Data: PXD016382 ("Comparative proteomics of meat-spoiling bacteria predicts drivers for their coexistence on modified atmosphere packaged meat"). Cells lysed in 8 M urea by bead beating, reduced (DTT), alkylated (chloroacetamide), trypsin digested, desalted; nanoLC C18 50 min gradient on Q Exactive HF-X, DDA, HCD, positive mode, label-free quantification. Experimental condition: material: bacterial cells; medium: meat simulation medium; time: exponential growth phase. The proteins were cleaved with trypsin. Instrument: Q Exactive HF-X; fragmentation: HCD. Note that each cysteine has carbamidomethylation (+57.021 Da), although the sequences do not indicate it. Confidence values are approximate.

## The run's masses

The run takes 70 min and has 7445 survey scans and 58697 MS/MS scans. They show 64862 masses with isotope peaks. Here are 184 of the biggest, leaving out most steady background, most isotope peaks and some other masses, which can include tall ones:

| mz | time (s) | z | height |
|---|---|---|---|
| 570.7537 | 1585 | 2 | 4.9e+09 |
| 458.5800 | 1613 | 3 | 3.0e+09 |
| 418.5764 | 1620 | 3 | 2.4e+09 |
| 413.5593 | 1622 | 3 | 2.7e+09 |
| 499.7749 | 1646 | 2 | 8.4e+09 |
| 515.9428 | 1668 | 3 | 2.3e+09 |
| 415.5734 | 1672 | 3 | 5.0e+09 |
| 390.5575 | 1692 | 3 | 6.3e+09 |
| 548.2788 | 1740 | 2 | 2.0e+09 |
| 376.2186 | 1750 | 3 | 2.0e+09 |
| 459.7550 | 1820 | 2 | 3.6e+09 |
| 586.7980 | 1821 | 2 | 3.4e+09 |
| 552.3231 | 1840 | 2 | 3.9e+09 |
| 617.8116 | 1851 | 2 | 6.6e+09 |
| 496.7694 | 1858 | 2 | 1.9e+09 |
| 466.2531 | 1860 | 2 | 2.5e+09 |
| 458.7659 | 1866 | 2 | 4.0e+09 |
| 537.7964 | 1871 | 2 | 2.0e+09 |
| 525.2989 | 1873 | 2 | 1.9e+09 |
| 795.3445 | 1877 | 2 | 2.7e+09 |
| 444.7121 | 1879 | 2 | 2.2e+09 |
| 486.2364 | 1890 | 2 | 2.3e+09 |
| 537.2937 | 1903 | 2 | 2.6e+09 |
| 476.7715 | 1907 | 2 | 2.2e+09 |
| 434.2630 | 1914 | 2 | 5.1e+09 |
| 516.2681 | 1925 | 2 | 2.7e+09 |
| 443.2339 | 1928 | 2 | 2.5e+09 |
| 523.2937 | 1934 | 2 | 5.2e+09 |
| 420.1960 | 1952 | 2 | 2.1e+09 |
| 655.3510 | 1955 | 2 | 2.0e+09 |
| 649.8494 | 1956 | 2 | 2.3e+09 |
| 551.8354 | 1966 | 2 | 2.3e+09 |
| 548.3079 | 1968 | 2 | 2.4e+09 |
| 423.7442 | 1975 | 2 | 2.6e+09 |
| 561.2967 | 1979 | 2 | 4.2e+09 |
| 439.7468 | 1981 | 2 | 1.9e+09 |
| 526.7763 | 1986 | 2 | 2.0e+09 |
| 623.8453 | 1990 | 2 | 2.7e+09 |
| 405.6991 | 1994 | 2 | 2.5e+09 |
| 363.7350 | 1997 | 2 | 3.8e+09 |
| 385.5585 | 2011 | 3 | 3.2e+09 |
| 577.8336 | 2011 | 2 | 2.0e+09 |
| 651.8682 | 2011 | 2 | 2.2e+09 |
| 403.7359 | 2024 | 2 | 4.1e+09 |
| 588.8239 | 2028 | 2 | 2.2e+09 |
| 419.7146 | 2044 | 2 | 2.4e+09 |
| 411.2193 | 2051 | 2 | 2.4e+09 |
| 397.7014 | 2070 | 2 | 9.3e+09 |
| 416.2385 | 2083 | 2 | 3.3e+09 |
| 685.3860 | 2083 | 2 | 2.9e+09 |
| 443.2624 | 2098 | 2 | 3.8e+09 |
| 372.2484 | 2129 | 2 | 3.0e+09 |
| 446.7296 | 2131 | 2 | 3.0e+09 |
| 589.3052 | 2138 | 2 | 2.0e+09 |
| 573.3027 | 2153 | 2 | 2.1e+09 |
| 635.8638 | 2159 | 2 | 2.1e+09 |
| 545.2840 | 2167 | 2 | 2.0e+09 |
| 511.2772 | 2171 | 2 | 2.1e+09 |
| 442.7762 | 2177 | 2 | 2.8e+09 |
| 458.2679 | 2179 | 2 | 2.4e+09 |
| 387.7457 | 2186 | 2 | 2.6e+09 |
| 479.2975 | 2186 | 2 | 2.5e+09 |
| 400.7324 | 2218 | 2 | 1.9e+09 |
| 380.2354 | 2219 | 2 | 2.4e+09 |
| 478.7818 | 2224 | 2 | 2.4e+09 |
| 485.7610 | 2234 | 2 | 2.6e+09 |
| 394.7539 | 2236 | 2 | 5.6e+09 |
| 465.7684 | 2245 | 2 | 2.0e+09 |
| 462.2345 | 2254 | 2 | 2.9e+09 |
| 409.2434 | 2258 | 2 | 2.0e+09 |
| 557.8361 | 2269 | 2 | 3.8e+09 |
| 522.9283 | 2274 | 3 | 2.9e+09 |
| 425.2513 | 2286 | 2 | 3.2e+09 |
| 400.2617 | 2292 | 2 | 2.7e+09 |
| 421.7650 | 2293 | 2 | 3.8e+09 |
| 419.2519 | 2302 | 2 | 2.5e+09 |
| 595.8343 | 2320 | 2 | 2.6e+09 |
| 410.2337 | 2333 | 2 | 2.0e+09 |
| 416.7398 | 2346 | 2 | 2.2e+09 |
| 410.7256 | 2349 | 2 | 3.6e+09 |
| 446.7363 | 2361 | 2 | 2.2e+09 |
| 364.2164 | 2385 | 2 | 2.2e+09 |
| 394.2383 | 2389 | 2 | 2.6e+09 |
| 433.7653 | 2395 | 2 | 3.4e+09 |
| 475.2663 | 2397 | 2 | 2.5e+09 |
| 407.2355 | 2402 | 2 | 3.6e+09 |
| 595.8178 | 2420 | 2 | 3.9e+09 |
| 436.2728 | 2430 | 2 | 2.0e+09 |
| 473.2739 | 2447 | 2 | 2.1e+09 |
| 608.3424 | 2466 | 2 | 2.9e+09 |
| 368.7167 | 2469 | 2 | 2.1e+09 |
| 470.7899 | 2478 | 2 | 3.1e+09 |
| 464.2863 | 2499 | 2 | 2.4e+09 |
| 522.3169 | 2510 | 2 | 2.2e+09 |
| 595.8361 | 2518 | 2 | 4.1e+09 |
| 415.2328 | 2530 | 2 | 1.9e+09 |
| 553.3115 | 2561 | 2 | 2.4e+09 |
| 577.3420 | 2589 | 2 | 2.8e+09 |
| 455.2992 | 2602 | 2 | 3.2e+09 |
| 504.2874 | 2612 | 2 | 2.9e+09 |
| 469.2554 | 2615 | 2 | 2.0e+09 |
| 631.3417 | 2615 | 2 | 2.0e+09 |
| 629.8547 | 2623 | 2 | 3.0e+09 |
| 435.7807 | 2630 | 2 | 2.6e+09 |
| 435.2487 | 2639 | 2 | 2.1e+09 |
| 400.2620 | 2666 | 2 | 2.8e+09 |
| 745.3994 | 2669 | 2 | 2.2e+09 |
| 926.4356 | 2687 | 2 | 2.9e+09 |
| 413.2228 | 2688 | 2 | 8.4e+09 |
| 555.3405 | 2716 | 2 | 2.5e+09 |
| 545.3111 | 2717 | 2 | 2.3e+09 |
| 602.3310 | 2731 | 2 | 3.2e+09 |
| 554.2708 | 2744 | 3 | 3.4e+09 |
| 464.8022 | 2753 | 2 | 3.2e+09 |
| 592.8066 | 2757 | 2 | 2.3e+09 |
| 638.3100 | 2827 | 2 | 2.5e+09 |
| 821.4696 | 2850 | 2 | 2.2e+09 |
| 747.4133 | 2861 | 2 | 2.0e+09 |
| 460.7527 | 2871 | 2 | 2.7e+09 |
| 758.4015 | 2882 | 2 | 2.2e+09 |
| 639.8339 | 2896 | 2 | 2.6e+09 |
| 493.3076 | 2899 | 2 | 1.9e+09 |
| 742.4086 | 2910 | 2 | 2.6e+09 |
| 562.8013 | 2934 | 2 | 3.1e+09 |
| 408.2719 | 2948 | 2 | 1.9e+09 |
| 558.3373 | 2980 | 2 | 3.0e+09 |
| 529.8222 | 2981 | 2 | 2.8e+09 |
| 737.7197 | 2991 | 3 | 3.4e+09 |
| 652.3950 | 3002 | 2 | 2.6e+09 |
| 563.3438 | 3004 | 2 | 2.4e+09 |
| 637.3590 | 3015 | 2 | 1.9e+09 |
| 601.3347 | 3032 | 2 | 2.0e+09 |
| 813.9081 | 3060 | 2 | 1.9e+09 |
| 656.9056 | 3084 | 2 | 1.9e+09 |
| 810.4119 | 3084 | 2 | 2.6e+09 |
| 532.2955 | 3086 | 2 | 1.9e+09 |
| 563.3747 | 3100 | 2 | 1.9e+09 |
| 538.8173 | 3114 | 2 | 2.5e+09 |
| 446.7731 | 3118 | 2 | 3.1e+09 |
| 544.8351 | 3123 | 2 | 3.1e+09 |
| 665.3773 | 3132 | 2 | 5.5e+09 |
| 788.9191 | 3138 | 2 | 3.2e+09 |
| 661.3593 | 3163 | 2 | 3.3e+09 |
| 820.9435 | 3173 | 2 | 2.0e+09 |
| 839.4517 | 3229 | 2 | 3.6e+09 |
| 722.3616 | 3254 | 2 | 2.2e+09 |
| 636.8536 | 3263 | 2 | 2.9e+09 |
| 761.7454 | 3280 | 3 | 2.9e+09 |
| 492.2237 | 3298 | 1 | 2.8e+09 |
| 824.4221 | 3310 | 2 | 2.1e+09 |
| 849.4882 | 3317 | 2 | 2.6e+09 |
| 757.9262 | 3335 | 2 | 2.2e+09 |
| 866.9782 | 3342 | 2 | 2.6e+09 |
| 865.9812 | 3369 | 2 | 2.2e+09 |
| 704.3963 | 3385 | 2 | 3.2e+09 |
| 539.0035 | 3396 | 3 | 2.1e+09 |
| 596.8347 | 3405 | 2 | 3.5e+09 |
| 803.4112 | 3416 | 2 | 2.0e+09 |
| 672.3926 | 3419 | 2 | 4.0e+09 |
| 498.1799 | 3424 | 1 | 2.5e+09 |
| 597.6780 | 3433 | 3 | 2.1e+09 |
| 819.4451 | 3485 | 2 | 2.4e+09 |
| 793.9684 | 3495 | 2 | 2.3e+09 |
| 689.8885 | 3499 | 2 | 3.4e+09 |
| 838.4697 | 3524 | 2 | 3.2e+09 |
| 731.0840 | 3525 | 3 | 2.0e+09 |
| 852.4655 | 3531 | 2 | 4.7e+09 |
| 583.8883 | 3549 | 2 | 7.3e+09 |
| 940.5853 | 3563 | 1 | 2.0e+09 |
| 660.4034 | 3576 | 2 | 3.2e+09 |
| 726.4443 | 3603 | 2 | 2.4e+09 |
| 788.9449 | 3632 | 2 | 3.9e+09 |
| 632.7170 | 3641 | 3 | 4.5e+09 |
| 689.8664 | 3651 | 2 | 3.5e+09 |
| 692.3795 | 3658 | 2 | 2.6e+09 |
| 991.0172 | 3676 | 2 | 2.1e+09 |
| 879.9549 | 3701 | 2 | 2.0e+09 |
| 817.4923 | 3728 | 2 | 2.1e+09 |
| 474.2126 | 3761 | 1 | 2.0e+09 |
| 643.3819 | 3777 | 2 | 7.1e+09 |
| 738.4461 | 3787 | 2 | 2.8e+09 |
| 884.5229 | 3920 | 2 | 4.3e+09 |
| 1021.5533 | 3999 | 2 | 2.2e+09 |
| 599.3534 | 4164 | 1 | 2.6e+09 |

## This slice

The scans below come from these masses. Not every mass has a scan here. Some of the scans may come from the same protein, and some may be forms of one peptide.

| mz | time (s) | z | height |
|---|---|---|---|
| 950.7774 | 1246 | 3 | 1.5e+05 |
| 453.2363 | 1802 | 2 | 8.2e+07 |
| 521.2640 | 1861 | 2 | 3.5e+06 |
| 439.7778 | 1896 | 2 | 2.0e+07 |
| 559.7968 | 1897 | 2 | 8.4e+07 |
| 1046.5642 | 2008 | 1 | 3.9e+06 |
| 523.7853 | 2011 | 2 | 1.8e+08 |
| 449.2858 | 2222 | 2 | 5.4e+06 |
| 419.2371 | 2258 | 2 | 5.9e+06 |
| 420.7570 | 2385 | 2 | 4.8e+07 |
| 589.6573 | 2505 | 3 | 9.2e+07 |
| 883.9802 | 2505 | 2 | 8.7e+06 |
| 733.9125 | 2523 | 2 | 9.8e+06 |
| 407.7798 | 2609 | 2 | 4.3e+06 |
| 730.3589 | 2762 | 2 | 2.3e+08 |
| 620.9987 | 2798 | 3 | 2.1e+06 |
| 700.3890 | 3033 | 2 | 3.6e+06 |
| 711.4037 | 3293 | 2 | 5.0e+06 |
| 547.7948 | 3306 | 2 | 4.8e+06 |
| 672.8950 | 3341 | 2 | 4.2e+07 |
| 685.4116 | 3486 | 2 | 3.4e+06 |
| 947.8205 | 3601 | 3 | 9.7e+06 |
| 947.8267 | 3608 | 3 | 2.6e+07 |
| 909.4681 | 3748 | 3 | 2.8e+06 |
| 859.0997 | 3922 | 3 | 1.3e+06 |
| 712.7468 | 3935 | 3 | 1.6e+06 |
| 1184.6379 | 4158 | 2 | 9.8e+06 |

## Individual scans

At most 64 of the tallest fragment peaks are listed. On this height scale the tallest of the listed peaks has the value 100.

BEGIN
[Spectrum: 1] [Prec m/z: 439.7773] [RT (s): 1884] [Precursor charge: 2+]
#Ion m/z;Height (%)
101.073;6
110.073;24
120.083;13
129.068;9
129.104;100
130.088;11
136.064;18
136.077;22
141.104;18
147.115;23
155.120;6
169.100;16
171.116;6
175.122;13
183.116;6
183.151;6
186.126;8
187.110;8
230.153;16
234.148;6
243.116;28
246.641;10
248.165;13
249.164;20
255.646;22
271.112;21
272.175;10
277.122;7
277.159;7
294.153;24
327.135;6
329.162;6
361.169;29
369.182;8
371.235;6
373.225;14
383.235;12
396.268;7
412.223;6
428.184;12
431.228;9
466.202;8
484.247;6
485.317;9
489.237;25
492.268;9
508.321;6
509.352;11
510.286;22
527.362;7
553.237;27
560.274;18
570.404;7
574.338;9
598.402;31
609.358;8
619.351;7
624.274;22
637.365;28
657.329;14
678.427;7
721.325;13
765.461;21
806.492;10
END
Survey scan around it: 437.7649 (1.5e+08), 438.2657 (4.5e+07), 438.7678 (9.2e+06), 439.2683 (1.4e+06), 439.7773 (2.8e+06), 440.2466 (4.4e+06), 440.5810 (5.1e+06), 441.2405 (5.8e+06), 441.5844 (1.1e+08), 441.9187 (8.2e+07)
Assignments:
  120.083 imm F
  129.104 y1-H2O
  130.088 y1-NH3
  147.115 y1
  230.153 y2-H2O
  248.165 y2
  371.235 b3
  383.235 y6^2
  508.321 y4
  619.351 y5-H2O
  637.365 y5
  765.461 y6
Best hit: IKEFITK
Estimated confidence: 98%
Probably co-isolated: KVVISAPASGDM(ox)K/3 at m/z 440.25, with y2 294.153, y4 466.202, b5 527.362, y5 553.237, b6 598.402, y6 624.274, y7 721.325

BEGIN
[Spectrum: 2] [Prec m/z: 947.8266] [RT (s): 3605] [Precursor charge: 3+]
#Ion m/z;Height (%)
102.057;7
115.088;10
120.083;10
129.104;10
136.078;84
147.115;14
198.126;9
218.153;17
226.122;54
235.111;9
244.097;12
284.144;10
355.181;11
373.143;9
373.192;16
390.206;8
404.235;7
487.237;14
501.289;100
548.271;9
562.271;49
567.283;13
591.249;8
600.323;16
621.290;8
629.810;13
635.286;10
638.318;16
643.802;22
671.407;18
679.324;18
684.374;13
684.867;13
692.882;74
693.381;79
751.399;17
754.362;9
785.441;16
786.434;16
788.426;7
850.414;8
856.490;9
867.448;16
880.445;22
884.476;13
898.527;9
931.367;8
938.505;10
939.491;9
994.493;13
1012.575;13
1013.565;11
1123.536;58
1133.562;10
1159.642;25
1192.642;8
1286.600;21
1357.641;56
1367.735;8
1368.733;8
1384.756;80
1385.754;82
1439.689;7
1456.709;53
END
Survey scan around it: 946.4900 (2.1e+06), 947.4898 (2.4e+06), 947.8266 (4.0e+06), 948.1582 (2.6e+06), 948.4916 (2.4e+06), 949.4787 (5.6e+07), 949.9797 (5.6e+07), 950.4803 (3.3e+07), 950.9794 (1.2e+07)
Assignments:
  102.057 imm E
  120.083 imm F
  129.104 y1-H2O
  136.078 imm Y
  147.115 y1
  198.126 PQ-CO internal
  218.153 y2
  226.122 PQ internal
  235.111 YA internal
  244.097 EN internal
  284.144 b5^2
  355.181 PWA internal
  373.143 ENE internal
  373.192 PQF internal
  404.235 y3
  487.237 PQFN internal
  501.289 y4
  562.271 b10^2
  567.283 b5
  600.323 PQFNL internal
  621.290 b6-NH3
  635.286 b11-NH3^2
  638.318 b6
  643.802 b11^2
  679.324 b12^2
  684.374 y12-NH3^2
  692.882 y12^2
  693.381 y12^2 M+1
  751.399 b7
  785.441 y7
  880.445 b8
  898.527 y8
  994.493 b9
  1012.575 y9
  1123.536 b10
  1159.642 y10
  1286.600 b11
  1357.641 b12
  1367.735 y12-NH3
  1368.733 y12-NH3 M+1
  1384.756 y12
  1385.754 y12 M+1
  1439.689 b13-NH3
  1456.709 b13
Best hit: AMLNHALENEYAVPQFNLNGLPWAK at M+1
Estimated confidence: 99%

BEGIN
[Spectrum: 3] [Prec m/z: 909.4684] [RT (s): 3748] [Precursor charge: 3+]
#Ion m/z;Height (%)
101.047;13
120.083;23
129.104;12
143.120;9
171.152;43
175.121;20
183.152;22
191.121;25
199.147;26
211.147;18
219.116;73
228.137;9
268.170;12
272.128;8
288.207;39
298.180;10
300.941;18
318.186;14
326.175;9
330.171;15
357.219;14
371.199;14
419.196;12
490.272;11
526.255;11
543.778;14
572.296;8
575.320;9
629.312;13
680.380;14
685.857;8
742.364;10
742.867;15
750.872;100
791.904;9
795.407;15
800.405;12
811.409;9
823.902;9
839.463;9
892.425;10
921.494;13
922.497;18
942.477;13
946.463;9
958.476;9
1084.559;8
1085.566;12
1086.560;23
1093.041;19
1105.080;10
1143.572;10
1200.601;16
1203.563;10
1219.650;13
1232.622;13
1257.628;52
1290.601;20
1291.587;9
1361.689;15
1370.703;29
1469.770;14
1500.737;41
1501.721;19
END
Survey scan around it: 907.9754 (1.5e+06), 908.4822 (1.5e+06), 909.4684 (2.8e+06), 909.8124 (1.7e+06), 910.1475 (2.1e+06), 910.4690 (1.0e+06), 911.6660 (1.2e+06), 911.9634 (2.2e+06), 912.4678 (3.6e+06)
Assignments: none made
Best hit: not identified

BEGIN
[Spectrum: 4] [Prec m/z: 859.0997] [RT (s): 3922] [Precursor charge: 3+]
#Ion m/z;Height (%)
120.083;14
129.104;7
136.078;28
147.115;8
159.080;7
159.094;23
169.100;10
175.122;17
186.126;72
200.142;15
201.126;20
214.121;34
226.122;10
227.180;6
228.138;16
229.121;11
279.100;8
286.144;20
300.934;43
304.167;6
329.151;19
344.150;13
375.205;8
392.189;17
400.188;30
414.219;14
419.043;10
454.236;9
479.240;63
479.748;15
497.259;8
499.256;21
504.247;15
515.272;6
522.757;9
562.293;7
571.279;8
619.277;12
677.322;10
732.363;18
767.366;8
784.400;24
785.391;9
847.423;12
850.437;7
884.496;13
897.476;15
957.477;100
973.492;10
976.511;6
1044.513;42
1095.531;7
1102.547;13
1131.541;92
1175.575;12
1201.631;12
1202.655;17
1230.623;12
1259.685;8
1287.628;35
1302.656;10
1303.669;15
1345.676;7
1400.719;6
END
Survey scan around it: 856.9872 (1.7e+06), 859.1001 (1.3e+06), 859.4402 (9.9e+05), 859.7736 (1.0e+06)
Assignments:
  136.078 imm Y
  175.122 y1
  186.126 a2
  201.126 DL-CO internal
  214.121 b2
  226.122 PQ internal
  227.180 IL internal
  229.121 DL internal
  279.100 YD internal
  286.144 VDA internal
  304.167 y2
  329.151 b3
  375.205 y3
  392.189 LYD internal
  400.188 b4
  454.236 PQLD internal
  479.240 y8^2
  499.256 b5
  504.247 y4
  522.757 y9^2
  619.277 y5
  732.363 y6
  767.366 b8-NH3
  784.400 b8
  897.476 b9
  957.477 y8
  1044.513 y9
  1131.541 y10
  1175.575 b11
  1230.623 y11
  1287.628 y12
  1345.676 b13
  1400.719 y13
Best hit: NVDAVDGILYDLGVSSPQLDEAER
Estimated confidence: 99%

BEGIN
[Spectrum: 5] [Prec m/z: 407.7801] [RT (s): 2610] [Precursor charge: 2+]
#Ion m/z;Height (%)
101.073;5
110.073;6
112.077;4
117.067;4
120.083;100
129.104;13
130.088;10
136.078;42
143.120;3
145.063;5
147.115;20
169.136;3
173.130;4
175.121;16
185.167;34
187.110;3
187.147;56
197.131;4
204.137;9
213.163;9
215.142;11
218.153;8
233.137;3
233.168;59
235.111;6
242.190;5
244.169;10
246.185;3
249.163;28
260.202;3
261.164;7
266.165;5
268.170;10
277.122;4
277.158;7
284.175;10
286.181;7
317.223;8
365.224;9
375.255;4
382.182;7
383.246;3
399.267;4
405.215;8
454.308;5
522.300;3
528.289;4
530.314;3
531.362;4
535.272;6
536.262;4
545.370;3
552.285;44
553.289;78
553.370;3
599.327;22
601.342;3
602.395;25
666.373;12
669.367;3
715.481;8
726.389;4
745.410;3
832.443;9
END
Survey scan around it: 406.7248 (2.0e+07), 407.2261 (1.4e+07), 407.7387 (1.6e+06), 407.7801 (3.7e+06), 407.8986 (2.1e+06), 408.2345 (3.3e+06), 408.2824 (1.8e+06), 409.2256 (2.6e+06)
Assignments:
  129.104 y1-H2O
  130.088 y1-NH3
  147.115 y1
  185.167 a2
  187.110 y2-NH3
  204.137 y2
  213.163 b2
  317.223 y3
  399.267 precursor-NH3^2
  531.362 y5
  602.395 y6
  715.481 y7
Best hit: VLATLIGK
Estimated confidence: 98%
Probably co-isolated: LYLSTNFVHK/3 at m/z 407.90, with b2 277.158, y2 284.175, y3 383.246, y4 530.314, y6 745.410, y7 832.443

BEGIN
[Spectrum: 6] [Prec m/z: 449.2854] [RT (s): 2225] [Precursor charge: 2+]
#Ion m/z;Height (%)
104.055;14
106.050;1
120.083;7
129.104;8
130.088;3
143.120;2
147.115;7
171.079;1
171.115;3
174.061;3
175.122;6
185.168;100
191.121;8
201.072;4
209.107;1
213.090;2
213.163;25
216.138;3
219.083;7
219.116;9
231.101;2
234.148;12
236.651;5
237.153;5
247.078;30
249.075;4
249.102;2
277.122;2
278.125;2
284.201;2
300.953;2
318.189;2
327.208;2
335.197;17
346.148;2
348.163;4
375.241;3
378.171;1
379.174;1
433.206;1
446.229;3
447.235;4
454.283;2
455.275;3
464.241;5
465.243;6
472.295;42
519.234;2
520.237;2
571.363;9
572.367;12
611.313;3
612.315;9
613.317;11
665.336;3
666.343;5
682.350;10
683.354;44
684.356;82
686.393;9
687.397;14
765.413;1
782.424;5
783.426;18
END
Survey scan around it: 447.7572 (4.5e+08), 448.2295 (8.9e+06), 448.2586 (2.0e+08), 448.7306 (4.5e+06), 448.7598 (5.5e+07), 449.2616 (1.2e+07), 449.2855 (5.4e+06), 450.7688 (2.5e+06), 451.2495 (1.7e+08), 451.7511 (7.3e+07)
Assignments:
  175.122 y1
  185.168 a2
  213.163 b2
  236.651 y4^2
  327.208 b3
  375.241 y3
  454.283 y4-H2O
  472.295 y4
  571.363 y5
Best hit: VINVPVTR
Estimated confidence: 95%

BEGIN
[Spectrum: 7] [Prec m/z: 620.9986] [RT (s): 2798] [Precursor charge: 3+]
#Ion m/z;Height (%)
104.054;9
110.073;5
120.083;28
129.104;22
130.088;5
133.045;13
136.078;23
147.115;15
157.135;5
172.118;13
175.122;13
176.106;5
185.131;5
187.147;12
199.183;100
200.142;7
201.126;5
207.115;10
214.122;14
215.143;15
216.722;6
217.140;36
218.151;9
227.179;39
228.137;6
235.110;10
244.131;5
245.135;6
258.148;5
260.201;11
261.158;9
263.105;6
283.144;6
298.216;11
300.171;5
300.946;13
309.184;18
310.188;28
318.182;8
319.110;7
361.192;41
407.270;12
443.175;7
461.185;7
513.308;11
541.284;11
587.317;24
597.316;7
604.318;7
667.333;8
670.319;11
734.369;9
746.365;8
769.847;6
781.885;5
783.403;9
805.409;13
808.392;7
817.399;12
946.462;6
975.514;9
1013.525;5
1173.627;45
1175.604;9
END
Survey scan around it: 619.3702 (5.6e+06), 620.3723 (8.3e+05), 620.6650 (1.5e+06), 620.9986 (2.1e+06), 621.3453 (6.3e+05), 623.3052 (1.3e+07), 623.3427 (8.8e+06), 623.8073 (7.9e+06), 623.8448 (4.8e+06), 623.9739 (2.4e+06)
Assignments:
  104.054 imm M
  110.073 imm H
  120.083 imm F
  129.104 y1-H2O
  130.088 y1-NH3
  133.045 imm C(cam)
  147.115 y1
  157.135 IA-CO internal
  185.131 IA internal
  199.183 a2
  200.142 y2-H2O
  201.126 y2-NH3
  218.151 y2
  227.179 b2
  244.131 AAT internal
  298.216 b3
  319.110 TGC internal
  587.317 y11^2
  597.316 y5
  667.333 y12^2
  734.369 y6
  746.365 y14^2
  781.885 y15^2
  805.409 y7
  808.392 y16-H2O^2
  817.399 y16^2
  975.514 y9
  1173.627 y11
Best hit: IIAATGCPTGIAHTFMAK at M+1
Estimated confidence: 99%

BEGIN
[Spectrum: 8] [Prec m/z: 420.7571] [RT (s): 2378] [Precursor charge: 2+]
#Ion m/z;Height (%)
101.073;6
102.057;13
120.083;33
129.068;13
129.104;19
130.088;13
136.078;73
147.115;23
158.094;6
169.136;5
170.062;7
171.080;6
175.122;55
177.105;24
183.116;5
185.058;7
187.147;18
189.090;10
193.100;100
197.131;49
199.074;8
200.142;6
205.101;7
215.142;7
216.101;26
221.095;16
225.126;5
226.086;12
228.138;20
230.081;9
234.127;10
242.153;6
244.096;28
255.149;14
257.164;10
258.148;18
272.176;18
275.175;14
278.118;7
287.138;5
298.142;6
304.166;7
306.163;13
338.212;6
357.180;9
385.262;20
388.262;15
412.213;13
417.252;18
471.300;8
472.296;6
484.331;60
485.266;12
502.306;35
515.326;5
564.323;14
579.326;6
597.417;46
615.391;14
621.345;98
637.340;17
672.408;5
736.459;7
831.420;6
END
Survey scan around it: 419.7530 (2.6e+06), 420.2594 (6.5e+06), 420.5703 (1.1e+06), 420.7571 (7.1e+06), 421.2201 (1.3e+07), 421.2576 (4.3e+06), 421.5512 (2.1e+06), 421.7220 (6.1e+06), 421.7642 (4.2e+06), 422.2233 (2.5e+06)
Assignments:
  102.057 imm E
  158.094 y1-NH3
  175.122 y1
  216.101 a2
  226.086 b2-H2O
  244.096 b2
  255.149 y2-NH3
  272.176 y2
  357.180 b3
  385.262 y3
  484.331 y4
  597.417 y5
Best hit: NEIVLPR
Estimated confidence: 99%

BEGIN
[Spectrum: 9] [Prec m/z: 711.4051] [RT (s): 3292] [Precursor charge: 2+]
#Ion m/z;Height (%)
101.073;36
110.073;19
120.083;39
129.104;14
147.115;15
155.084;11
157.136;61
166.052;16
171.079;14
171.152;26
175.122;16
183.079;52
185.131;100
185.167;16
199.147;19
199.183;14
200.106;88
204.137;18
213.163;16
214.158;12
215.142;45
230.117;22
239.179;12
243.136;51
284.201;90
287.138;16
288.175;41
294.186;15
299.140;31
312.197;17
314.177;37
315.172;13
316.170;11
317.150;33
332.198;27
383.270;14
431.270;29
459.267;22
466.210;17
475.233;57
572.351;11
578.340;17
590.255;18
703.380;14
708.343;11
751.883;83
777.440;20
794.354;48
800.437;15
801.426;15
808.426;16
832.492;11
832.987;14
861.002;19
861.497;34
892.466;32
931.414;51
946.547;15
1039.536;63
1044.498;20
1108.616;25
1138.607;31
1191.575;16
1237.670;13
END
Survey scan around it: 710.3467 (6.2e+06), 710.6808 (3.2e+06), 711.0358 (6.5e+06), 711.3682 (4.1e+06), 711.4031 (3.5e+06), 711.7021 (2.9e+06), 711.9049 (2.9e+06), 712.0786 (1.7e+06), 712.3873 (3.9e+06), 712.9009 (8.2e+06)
Assignments:
  101.073 imm Q
  120.083 imm F
  129.104 y1-H2O
  147.115 y1
  157.136 a2
  185.131 b2
  204.137 y2
  284.201 b3
  315.172 y3-NH3
  332.198 y3
  383.270 b4
  431.270 y4
  578.340 y5
  777.440 y7
  892.466 y8
  1039.536 y9
  1138.607 y10
  1237.670 y11
Best hit: AIVVFDAQFVQGK
Estimated confidence: 99%

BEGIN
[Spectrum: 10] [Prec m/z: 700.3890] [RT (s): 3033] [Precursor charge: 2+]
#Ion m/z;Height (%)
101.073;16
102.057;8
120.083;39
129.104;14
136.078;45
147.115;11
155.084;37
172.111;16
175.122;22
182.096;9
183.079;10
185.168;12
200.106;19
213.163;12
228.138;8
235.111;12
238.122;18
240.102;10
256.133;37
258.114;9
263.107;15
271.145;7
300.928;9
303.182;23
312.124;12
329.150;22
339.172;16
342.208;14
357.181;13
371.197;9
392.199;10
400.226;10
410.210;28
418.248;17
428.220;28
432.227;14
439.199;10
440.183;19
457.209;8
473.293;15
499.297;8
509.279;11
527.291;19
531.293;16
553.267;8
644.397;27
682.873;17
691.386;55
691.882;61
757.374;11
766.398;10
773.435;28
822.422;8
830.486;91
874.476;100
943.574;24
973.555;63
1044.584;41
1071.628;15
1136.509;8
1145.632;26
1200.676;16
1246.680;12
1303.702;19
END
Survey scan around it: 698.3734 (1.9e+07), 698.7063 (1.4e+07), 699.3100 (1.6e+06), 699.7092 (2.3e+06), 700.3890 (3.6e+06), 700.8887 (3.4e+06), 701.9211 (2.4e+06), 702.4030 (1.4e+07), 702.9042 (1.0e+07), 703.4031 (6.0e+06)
Assignments:
  101.073 a1
  102.057 imm E
  172.111 a2
  175.122 y1
  182.096 b2-H2O
  183.079 b2-NH3
  200.106 b2
  312.124 b3-NH3
  329.150 b3
  371.197 EQI internal
  418.248 y4
  428.220 EQIG internal
  439.199 b4-H2O
  440.183 b4-NH3
  457.209 b4
  553.267 b5-NH3
  691.386 precursor-H2O^2
  691.882 precursor-NH3^2
  830.486 y8
  943.574 y9
  1071.628 y10
  1200.676 y11
Best hit: QAEQIGELIAATR
Estimated confidence: 99%

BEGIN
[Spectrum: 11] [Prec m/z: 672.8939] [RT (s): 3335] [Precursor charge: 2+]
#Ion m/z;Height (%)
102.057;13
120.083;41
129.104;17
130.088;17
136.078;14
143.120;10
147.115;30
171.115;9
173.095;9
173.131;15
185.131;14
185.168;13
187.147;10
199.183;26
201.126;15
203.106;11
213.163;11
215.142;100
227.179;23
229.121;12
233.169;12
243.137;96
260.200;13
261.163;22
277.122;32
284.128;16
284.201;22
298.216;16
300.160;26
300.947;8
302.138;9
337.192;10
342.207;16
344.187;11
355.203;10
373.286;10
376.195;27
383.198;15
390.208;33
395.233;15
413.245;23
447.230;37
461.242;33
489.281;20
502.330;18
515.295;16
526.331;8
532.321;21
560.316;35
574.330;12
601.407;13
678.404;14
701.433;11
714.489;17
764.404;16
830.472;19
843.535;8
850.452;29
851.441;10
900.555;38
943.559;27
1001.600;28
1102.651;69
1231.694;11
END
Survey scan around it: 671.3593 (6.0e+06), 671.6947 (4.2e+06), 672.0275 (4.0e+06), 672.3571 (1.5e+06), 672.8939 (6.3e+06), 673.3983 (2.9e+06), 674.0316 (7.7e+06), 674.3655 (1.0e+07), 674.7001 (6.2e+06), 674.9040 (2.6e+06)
Assignments:
  102.057 imm E
  129.104 y1-H2O
  130.088 y1-NH3
  147.115 y1
  215.142 a2
  243.137 b2
  260.200 y2
  300.160 GEL internal
  342.207 ELV internal
  344.187 b3
  373.286 y3
  502.330 y4
  714.489 y6
  843.535 y7
  900.555 y8
  1001.600 y9
  1102.651 y10
  1231.694 y11
Best hit: IETTGELVELIK
Estimated confidence: 99%

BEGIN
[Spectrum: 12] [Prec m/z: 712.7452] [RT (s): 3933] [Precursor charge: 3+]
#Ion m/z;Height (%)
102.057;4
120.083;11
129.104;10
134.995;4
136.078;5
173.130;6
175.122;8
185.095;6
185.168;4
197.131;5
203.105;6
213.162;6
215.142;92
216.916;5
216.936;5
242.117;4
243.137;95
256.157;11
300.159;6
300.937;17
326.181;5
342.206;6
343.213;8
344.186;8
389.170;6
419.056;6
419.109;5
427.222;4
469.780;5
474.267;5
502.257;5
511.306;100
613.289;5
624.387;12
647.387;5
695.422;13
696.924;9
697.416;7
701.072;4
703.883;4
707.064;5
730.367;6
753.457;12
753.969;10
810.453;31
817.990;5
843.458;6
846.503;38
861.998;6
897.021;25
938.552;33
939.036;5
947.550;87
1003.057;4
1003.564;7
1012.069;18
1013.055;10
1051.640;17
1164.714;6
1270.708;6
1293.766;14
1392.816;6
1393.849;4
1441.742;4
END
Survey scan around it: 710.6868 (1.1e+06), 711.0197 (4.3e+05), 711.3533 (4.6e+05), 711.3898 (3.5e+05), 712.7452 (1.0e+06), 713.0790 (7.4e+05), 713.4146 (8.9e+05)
Relative to scan 11, this peptide measures about 791.44 Da heavier. The peaks in common include scan 11's b2 and b3. Shifted by that mass: that scan's y1 to 938.552 (y9 here), y2 to 1051.640 (y10 here), y3 to 1164.714 (y11 here), y4 to 1293.766 (y12 here).
Assignments:
  102.057 imm E
  175.122 y1
  185.095 TT-H2O internal
  185.168 LV-CO internal
  203.105 TT internal
  213.162 LV internal
  215.142 a2
  243.137 b2
  256.157 y5^2
  300.159 GEL internal
  326.181 y3-NH3
  342.206 ELV internal
  343.213 y3
  344.186 b3
  389.170 ETTG internal
  427.222 b4-H2O
  469.780 y9^2
  502.257 b5
  511.306 y5
  613.289 b6-H2O
  624.387 y6
  647.387 y12^2
  695.422 y7
  696.924 y13^2
  707.064 precursor-NH3^3
  753.457 y14^2
  810.453 y8
  817.990 y15^2
  843.458 b8
  846.503 y16^2
  861.998 b16^2
  897.021 y17^2
  938.552 y9
  939.036 y18-NH3^2
  947.550 y18^2
  1003.057 y19-H2O^2
  1003.564 y19-NH3^2
  1012.069 y19^2
  1051.640 y10
  1164.714 y11
  1293.766 y12
  1392.816 y13
Best hit: IETTGELVELIKDAIPAPAR
Estimated confidence: 99%

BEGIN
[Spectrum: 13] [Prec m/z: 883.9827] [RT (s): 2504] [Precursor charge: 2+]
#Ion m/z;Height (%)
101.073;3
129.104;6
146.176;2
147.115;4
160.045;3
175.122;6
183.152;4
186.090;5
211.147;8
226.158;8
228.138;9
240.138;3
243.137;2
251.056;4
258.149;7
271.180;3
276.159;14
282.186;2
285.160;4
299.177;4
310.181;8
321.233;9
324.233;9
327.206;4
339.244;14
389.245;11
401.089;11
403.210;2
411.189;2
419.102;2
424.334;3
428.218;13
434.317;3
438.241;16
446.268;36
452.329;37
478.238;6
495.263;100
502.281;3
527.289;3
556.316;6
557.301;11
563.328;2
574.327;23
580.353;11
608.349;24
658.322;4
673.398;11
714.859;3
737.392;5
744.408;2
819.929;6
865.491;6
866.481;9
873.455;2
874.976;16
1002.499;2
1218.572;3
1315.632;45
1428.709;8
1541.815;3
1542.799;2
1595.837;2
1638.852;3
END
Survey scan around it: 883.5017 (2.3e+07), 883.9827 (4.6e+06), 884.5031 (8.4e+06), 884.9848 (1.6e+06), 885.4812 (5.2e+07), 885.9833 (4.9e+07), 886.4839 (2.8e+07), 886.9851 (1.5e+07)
Assignments:
  175.122 y1
  226.158 b2
  321.233 b3-H2O
  324.233 PIL internal
  339.244 b3
  403.210 y3
  424.334 a4
  434.317 b4-H2O
  452.329 b4
  502.281 y4
  658.322 y11^2
  714.859 y12^2
  744.408 y6
  819.929 y14^2
  873.455 y7
  874.976 precursor-H2O^2
  1002.499 y8
  1218.572 y10
  1315.632 y11
  1428.709 y12
  1541.815 y13
  1638.852 y14
Best hit: KPILPSEEELEVNNR
Estimated confidence: 99%

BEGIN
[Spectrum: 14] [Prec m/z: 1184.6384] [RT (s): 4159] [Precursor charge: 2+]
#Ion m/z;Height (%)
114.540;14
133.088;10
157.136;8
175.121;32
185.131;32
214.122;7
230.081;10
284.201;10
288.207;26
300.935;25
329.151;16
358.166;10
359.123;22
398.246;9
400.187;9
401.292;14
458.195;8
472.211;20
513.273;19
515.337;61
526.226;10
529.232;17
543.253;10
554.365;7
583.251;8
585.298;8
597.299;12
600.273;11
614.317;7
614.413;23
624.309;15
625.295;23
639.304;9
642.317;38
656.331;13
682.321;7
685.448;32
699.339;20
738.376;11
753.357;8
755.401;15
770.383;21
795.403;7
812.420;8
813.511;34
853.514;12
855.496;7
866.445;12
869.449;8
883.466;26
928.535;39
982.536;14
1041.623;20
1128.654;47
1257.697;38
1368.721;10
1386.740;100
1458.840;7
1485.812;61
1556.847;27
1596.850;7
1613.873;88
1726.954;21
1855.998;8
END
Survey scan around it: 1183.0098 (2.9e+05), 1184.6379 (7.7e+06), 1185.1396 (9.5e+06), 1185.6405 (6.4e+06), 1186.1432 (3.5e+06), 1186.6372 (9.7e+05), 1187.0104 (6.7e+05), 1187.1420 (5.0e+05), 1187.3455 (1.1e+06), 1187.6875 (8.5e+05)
Assignments:
  157.136 a2
  175.121 y1
  185.131 b2
  214.122 VN internal
  230.081 ND internal
  284.201 b3
  288.207 y2
  329.151 VND internal
  358.166 DEL internal
  359.123 NDE internal
  398.246 b4
  400.187 AVND internal
  401.292 y3
  458.195 VNDE internal
  472.211 NDEL internal
  513.273 b5
  515.337 y4
  614.413 y5
  624.309 b6-H2O
  625.295 b6-NH3
  642.317 b6
  685.448 y6
  738.376 b7-NH3
  755.401 b7
  795.403 b8-NH3
  812.420 b8
  813.511 y7
  866.445 b9-NH3
  883.466 b9
  928.535 y8
  982.536 b10
  1041.623 y9
  1128.654 y10
  1257.697 y11
  1368.721 y12-H2O
  1386.740 y12
  1485.812 y13
  1556.847 y14
  1596.850 y15-NH3
  1613.873 y15
  1726.954 y16
  1855.998 y17
Best hit: IAVNDELGAVEESLDQAVNLLR
Estimated confidence: 99%

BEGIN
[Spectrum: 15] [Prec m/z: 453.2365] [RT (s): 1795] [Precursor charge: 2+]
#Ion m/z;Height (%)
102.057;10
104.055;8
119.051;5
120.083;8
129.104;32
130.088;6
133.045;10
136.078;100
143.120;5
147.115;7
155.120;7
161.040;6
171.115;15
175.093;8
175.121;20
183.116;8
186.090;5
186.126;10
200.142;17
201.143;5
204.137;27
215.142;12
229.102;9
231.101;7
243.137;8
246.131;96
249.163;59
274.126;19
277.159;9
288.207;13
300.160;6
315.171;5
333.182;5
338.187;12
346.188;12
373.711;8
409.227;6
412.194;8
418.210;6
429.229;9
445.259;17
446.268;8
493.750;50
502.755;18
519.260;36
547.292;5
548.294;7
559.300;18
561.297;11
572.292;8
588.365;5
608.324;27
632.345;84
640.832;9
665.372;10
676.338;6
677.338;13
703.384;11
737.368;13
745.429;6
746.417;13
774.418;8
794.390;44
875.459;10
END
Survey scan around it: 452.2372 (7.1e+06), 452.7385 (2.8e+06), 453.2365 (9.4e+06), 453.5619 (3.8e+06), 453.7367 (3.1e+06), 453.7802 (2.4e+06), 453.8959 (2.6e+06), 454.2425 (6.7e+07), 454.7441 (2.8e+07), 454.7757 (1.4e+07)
Assignments:
  102.057 imm E
  133.045 a1
  175.121 y1
  246.131 a2
  274.126 b2
  418.210 y3
  519.260 y4
  632.345 y5
  745.429 y6
Best hit: CIITNER
Estimated confidence: 99%

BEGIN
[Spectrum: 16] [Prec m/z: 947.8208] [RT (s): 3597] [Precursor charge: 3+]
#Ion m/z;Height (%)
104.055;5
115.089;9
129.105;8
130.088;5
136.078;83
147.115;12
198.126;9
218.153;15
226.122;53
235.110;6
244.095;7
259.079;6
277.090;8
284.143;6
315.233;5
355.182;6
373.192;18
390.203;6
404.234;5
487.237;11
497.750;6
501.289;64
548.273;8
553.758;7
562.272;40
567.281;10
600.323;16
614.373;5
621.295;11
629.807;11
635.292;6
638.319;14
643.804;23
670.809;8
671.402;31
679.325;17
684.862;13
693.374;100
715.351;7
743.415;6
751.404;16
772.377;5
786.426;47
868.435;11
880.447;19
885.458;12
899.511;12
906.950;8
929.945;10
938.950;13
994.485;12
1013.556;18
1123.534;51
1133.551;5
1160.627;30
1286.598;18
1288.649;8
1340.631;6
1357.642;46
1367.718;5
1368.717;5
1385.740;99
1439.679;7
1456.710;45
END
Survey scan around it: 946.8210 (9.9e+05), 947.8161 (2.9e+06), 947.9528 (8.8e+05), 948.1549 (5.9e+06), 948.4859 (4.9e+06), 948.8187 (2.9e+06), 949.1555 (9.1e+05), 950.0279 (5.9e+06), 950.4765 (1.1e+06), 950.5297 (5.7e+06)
Assignments:
  104.055 imm M
  129.105 y1-H2O
  130.088 y1-NH3
  136.078 imm Y
  147.115 y1
  198.126 PQ-CO internal
  218.153 y2
  226.122 PQ internal
  235.110 YA internal
  244.095 EN internal
  284.143 b5^2
  355.182 PWA internal
  373.192 PQF internal
  404.234 y3
  487.237 PQFN internal
  497.750 b9^2
  501.289 y4
  553.758 b10-NH3^2
  562.272 b10^2
  567.281 b5
  600.323 PQFNL internal
  614.373 y5
  621.295 b6-NH3
  635.292 b11-NH3^2
  638.319 b6
  643.804 b11^2
  670.809 b12-NH3^2
  671.402 y6
  679.325 b12^2
  684.862 y12-NH3^2
  693.374 y12^2
  715.351 PQFNLN(deam) internal
  751.404 b7
  786.426 y7
  880.447 b8
  899.511 y8
  994.485 b9
  1013.556 y9
  1123.534 b10
  1160.627 y10
  1286.598 b11
  1357.642 b12
  1368.717 y12-NH3
  1385.740 y12
  1439.679 b13-NH3
  1456.710 b13
Best hit: AMLNHALENEYAVPQFNLN(deam)GLPWAK
Estimated confidence: 99%

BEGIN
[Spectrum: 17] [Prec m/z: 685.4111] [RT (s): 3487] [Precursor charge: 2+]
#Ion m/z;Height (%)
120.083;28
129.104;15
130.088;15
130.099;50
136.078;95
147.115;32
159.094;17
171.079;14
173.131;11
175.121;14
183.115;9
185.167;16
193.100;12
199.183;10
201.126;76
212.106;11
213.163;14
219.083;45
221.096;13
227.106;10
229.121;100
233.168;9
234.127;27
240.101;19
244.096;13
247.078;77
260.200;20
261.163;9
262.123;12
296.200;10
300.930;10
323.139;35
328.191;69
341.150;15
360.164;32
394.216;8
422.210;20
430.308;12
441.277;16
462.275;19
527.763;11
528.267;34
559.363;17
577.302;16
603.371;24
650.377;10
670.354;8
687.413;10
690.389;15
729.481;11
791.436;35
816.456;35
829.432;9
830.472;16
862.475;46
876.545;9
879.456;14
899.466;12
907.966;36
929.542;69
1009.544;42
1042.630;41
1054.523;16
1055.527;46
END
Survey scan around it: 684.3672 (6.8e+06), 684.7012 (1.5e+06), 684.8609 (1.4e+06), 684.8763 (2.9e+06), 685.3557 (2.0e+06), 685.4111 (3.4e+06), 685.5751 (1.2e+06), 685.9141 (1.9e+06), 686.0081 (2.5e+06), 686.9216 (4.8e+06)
Assignments:
  129.104 y1-H2O
  130.088 y1-NH3
  147.115 y1
  201.126 a2
  229.121 b2
  260.200 y2
  328.191 b3
  430.308 y4
  441.277 b4
  687.413 y6
  816.456 y7
  929.542 y8
  1042.630 y9
Best hit: DLVLLEQEGLIK
Estimated confidence: 99%

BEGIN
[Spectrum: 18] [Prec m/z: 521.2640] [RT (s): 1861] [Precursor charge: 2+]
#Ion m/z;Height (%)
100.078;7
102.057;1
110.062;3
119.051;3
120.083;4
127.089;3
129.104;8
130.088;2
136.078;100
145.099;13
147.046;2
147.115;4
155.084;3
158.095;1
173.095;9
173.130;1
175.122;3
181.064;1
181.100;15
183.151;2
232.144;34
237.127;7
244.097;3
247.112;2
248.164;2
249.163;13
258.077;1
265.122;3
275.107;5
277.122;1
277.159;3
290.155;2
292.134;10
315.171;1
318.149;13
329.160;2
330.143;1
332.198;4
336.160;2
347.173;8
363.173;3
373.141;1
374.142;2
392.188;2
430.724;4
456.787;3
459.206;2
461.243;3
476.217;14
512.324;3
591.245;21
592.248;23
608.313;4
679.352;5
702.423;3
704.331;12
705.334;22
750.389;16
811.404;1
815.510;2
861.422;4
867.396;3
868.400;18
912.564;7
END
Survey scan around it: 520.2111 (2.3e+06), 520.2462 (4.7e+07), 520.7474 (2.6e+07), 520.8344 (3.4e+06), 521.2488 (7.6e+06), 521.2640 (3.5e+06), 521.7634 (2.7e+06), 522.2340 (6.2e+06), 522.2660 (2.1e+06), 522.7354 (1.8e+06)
Assignments:
  102.057 imm E
  120.083 imm F
  129.104 y1-H2O
  130.088 y1-NH3
  136.078 imm Y
  147.115 y1
  275.107 b2-NH3
  290.155 AAF internal
  292.134 b2
  315.171 y3-NH3
  332.198 y3
  363.173 b3
  430.724 y8-H2O^2
  461.243 y4
  608.313 y5
  679.352 y6
  750.389 y7
  861.422 y8-NH3
Best hit: YQAAFENAK
Estimated confidence: 99%

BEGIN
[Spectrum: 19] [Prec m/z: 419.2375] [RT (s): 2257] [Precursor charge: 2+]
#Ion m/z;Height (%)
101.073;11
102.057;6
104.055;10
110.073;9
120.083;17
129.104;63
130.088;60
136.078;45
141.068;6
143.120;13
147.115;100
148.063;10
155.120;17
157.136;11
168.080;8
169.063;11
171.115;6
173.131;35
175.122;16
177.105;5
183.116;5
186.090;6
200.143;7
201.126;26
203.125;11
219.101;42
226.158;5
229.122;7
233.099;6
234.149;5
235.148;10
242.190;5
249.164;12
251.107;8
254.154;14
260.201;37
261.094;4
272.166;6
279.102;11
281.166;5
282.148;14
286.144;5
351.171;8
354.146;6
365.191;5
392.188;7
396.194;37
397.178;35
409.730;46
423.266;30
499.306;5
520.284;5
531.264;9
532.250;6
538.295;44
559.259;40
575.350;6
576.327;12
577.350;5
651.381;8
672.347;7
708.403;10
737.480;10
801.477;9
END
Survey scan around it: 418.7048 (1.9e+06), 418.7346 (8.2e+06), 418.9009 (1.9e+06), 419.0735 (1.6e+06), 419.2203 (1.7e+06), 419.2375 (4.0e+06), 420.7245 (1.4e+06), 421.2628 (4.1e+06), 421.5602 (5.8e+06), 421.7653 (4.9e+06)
Assignments:
  101.073 a1
  129.104 y1-H2O
  130.088 y1-NH3
  136.078 imm Y
  143.120 GL-CO internal
  147.115 y1
  168.080 b2-H2O
  169.063 b2-NH3
  171.115 GL internal
  186.090 b2
  201.126 LD-CO internal
  229.122 LD internal
  242.190 y2-H2O
  251.107 DY-CO internal
  260.201 y2
  279.102 DY internal
  281.166 b3-H2O
  282.148 b3-NH3
  286.144 GLD internal
  392.188 LDY internal
  396.194 b4-H2O
  397.178 b4-NH3
  409.730 precursor-H2O^2
  423.266 y3
  520.284 y4-H2O
  538.295 y4
  559.259 b5-H2O
  651.381 y5
  672.347 b6-H2O
  708.403 y6
Best hit: QGLDYIK at M+1
Estimated confidence: 98%

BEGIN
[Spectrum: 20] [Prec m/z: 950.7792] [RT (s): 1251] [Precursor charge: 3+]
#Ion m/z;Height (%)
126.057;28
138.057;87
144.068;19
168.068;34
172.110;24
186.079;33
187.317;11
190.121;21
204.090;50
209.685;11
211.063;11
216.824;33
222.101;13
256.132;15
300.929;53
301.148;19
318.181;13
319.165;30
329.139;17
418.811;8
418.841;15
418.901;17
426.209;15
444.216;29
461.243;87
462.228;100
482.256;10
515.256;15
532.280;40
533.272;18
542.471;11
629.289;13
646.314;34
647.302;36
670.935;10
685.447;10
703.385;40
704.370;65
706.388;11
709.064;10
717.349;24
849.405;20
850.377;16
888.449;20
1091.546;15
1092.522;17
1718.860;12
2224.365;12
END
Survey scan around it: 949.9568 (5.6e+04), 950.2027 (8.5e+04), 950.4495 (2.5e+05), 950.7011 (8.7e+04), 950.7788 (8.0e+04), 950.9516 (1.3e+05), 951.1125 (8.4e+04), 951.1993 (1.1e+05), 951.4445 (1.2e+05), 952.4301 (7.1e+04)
Assignments: none made
Best hit: not identified

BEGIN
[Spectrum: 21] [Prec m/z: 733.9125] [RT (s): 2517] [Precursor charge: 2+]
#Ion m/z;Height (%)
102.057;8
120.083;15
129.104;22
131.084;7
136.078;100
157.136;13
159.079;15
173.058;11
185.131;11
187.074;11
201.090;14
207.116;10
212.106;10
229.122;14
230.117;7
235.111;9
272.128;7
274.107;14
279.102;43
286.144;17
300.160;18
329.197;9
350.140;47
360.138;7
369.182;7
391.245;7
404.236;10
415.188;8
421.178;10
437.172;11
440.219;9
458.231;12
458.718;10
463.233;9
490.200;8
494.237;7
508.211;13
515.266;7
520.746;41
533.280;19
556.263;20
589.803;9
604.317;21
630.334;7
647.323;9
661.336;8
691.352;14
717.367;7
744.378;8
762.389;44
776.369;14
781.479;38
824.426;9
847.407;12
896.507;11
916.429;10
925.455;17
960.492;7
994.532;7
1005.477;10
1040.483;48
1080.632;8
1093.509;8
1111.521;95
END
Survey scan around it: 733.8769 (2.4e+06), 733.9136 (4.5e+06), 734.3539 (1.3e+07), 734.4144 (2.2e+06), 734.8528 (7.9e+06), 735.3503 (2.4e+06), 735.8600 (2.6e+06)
Assignments:
  173.058 b2
  274.107 b3
  329.197 y3
  369.182 b4-H2O
  391.245 y8^2
  440.219 b5-H2O
  458.231 b5
  781.479 y8
  896.507 y9
  1080.632 y11
Best hit: DGTIAIDPGGKLPGR
Estimated confidence: 90%

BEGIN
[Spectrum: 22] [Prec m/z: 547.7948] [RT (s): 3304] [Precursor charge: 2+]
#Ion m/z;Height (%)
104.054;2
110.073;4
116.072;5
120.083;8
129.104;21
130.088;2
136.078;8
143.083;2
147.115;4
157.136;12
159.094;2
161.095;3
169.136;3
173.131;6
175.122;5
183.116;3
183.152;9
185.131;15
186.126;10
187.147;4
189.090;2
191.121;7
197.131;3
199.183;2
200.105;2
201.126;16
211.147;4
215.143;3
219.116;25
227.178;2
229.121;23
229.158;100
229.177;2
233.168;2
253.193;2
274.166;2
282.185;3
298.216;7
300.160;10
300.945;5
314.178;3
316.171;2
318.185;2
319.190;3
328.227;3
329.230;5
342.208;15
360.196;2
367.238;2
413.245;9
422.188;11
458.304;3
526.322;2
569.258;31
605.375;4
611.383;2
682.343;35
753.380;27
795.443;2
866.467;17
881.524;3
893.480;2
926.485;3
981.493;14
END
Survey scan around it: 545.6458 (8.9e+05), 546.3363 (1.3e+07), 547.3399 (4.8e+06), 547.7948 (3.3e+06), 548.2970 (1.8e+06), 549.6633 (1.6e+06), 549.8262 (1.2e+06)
Assignments:
  120.083 imm F
  175.122 y1
  201.126 a2
  229.121 b2
  298.216 LAL internal
  300.160 DLA internal
  342.208 b3
  413.245 b4
  422.188 y3
  569.258 y4
  682.343 y5
  753.380 y6
  866.467 y7
  981.493 y8
Best hit: IDLALFSCR
Estimated confidence: 99%

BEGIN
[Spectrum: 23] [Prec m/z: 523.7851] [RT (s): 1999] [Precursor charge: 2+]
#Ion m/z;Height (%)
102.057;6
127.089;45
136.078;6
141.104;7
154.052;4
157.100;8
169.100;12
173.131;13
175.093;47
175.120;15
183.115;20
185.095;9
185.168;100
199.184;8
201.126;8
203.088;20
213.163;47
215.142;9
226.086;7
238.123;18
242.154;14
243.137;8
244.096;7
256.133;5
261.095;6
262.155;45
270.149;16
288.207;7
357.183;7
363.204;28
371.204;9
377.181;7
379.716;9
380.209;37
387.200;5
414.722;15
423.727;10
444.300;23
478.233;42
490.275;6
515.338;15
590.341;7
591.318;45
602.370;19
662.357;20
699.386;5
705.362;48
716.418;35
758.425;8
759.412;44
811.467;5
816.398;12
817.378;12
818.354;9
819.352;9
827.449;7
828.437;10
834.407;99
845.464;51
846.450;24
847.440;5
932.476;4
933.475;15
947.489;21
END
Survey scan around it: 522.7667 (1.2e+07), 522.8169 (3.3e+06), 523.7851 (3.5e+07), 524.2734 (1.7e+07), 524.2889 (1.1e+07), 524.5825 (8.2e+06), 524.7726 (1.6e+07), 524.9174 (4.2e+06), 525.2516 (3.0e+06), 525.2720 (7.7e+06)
Assignments:
  102.057 imm E
  175.120 y1
  185.168 a2
  213.163 b2
  215.142 LE-CO internal
  226.086 EN-H2O internal
  243.137 LE internal
  244.096 EN internal
  262.155 y2
  357.183 LEN internal
  363.204 y3
  478.233 y4
  591.318 y5
  705.362 y6
  816.398 y7-H2O
  817.378 y7-NH3
  834.407 y7
  947.489 y8
Best hit: VLENIDTSR
Estimated confidence: 99%
Probably co-isolated: AMENSAGVLR/2 at m/z 524.27, with b2 203.088, y2 288.207, y4 444.300, y5 515.338, y6 602.370, y7 716.418, y8 845.464

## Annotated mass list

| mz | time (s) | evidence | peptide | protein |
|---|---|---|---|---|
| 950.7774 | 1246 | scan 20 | no label | - |
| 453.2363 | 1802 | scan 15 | CIITNER | DNA-binding protein (A0A291KJJ5) |
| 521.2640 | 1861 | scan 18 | YQAAFENAK | Zinc ABC transporter substrate-binding protein (A0A1D2LNC8) |
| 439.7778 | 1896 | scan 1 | IKEFITK | Zinc ABC transporter substrate-binding protein (A0A1D2LNC8) |
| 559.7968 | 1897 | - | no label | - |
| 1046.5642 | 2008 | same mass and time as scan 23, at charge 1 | VLENIDTSR | Zinc ABC transporter substrate-binding protein (A0A1D2LNC8) |
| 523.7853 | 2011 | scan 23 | VLENIDTSR | Zinc ABC transporter substrate-binding protein (A0A1D2LNC8) |
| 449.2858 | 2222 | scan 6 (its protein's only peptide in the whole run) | VINVPVTR | fruA (rests on one peptide) |
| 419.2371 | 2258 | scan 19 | QGLDYIK at M+1 | Zinc ABC transporter substrate-binding protein (A0A1D2LNC8) |
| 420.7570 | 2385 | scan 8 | NEIVLPR | Bacteriocin immunity protein (A0A291BVE8) |
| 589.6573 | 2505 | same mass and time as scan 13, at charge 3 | KPILPSEEELEVNNR | rsmH |
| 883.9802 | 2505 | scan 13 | KPILPSEEELEVNNR | rsmH |
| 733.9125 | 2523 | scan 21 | DGTIAIDPGGKLPGR | DNA-binding protein (A0A291KJJ5) |
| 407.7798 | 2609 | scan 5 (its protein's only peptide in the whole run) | VLATLIGK | Iron ABC transporter permease (A0A1D2KSF7) (rests on one peptide) |
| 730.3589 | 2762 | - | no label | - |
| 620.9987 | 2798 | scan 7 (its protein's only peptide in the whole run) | IIAATGCPTGIAHTFMAK at M+1 | fruA (rests on one peptide) |
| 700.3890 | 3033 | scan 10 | QAEQIGELIAATR | trpA |
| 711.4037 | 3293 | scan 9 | AIVVFDAQFVQGK | Ribosome-dependent mRNA endonuclease (A0A1D2LCW6) |
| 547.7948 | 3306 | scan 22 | IDLALFSCR | Lactose phosphotransferase system repressor (A0A1D2LKY3) |
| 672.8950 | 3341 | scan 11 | IETTGELVELIK | rsmH |
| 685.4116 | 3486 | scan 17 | DLVLLEQEGLIK | Lactose phosphotransferase system repressor (A0A1D2LKY3) |
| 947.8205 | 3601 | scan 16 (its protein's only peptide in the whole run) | AMLNHALENEYAVPQFNLN(deam)GLPWAK | fba (rests on one peptide) |
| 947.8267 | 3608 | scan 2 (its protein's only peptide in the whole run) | AMLNHALENEYAVPQFNLNGLPWAK at M+1 | fba (rests on one peptide) |
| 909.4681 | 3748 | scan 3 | no label | - |
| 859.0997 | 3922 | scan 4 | NVDAVDGILYDLGVSSPQLDEAER | rsmH |
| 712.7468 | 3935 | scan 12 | IETTGELVELIKDAIPAPAR | rsmH |
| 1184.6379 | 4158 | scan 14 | IAVNDELGAVEESLDQAVNLLR | rsmH |

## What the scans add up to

- Scans 1, 18, 19 and 23: 4 peptides of Zinc ABC transporter substrate-binding protein (CNY62_05500, A0A1D2LNC8). These scans cover residues 102-110, 209-217, 259-265 and 309-315 of its 329 residues.
- Scans 4, 11, 12, 13 and 14: 5 peptides of Ribosomal RNA small subunit methyltransferase H (rsmH, A0A1D2KU25). These scans cover residues 90-113, 176-195, 211-232 and 284-298 of its 311 residues.
- Scans 6 and 7: 2 peptides of Putative PTS system fructose-specific EIIABC component (fruA, A0A2X0QKB5). These scans cover residues 3-20 and 77-84 of its 628 residues.
- Scans 15 and 21: 2 peptides of DNA-binding protein (CNY62_12500, A0A291KJJ5). These scans cover residues 11-17 and 31-45 of its 94 residues.
- Scans 17 and 22: 2 peptides of Lactose phosphotransferase system repressor (BTBSAS_10046, A0A1D2LKY3). These scans cover residues 39-50 and 166-174 of its 251 residues.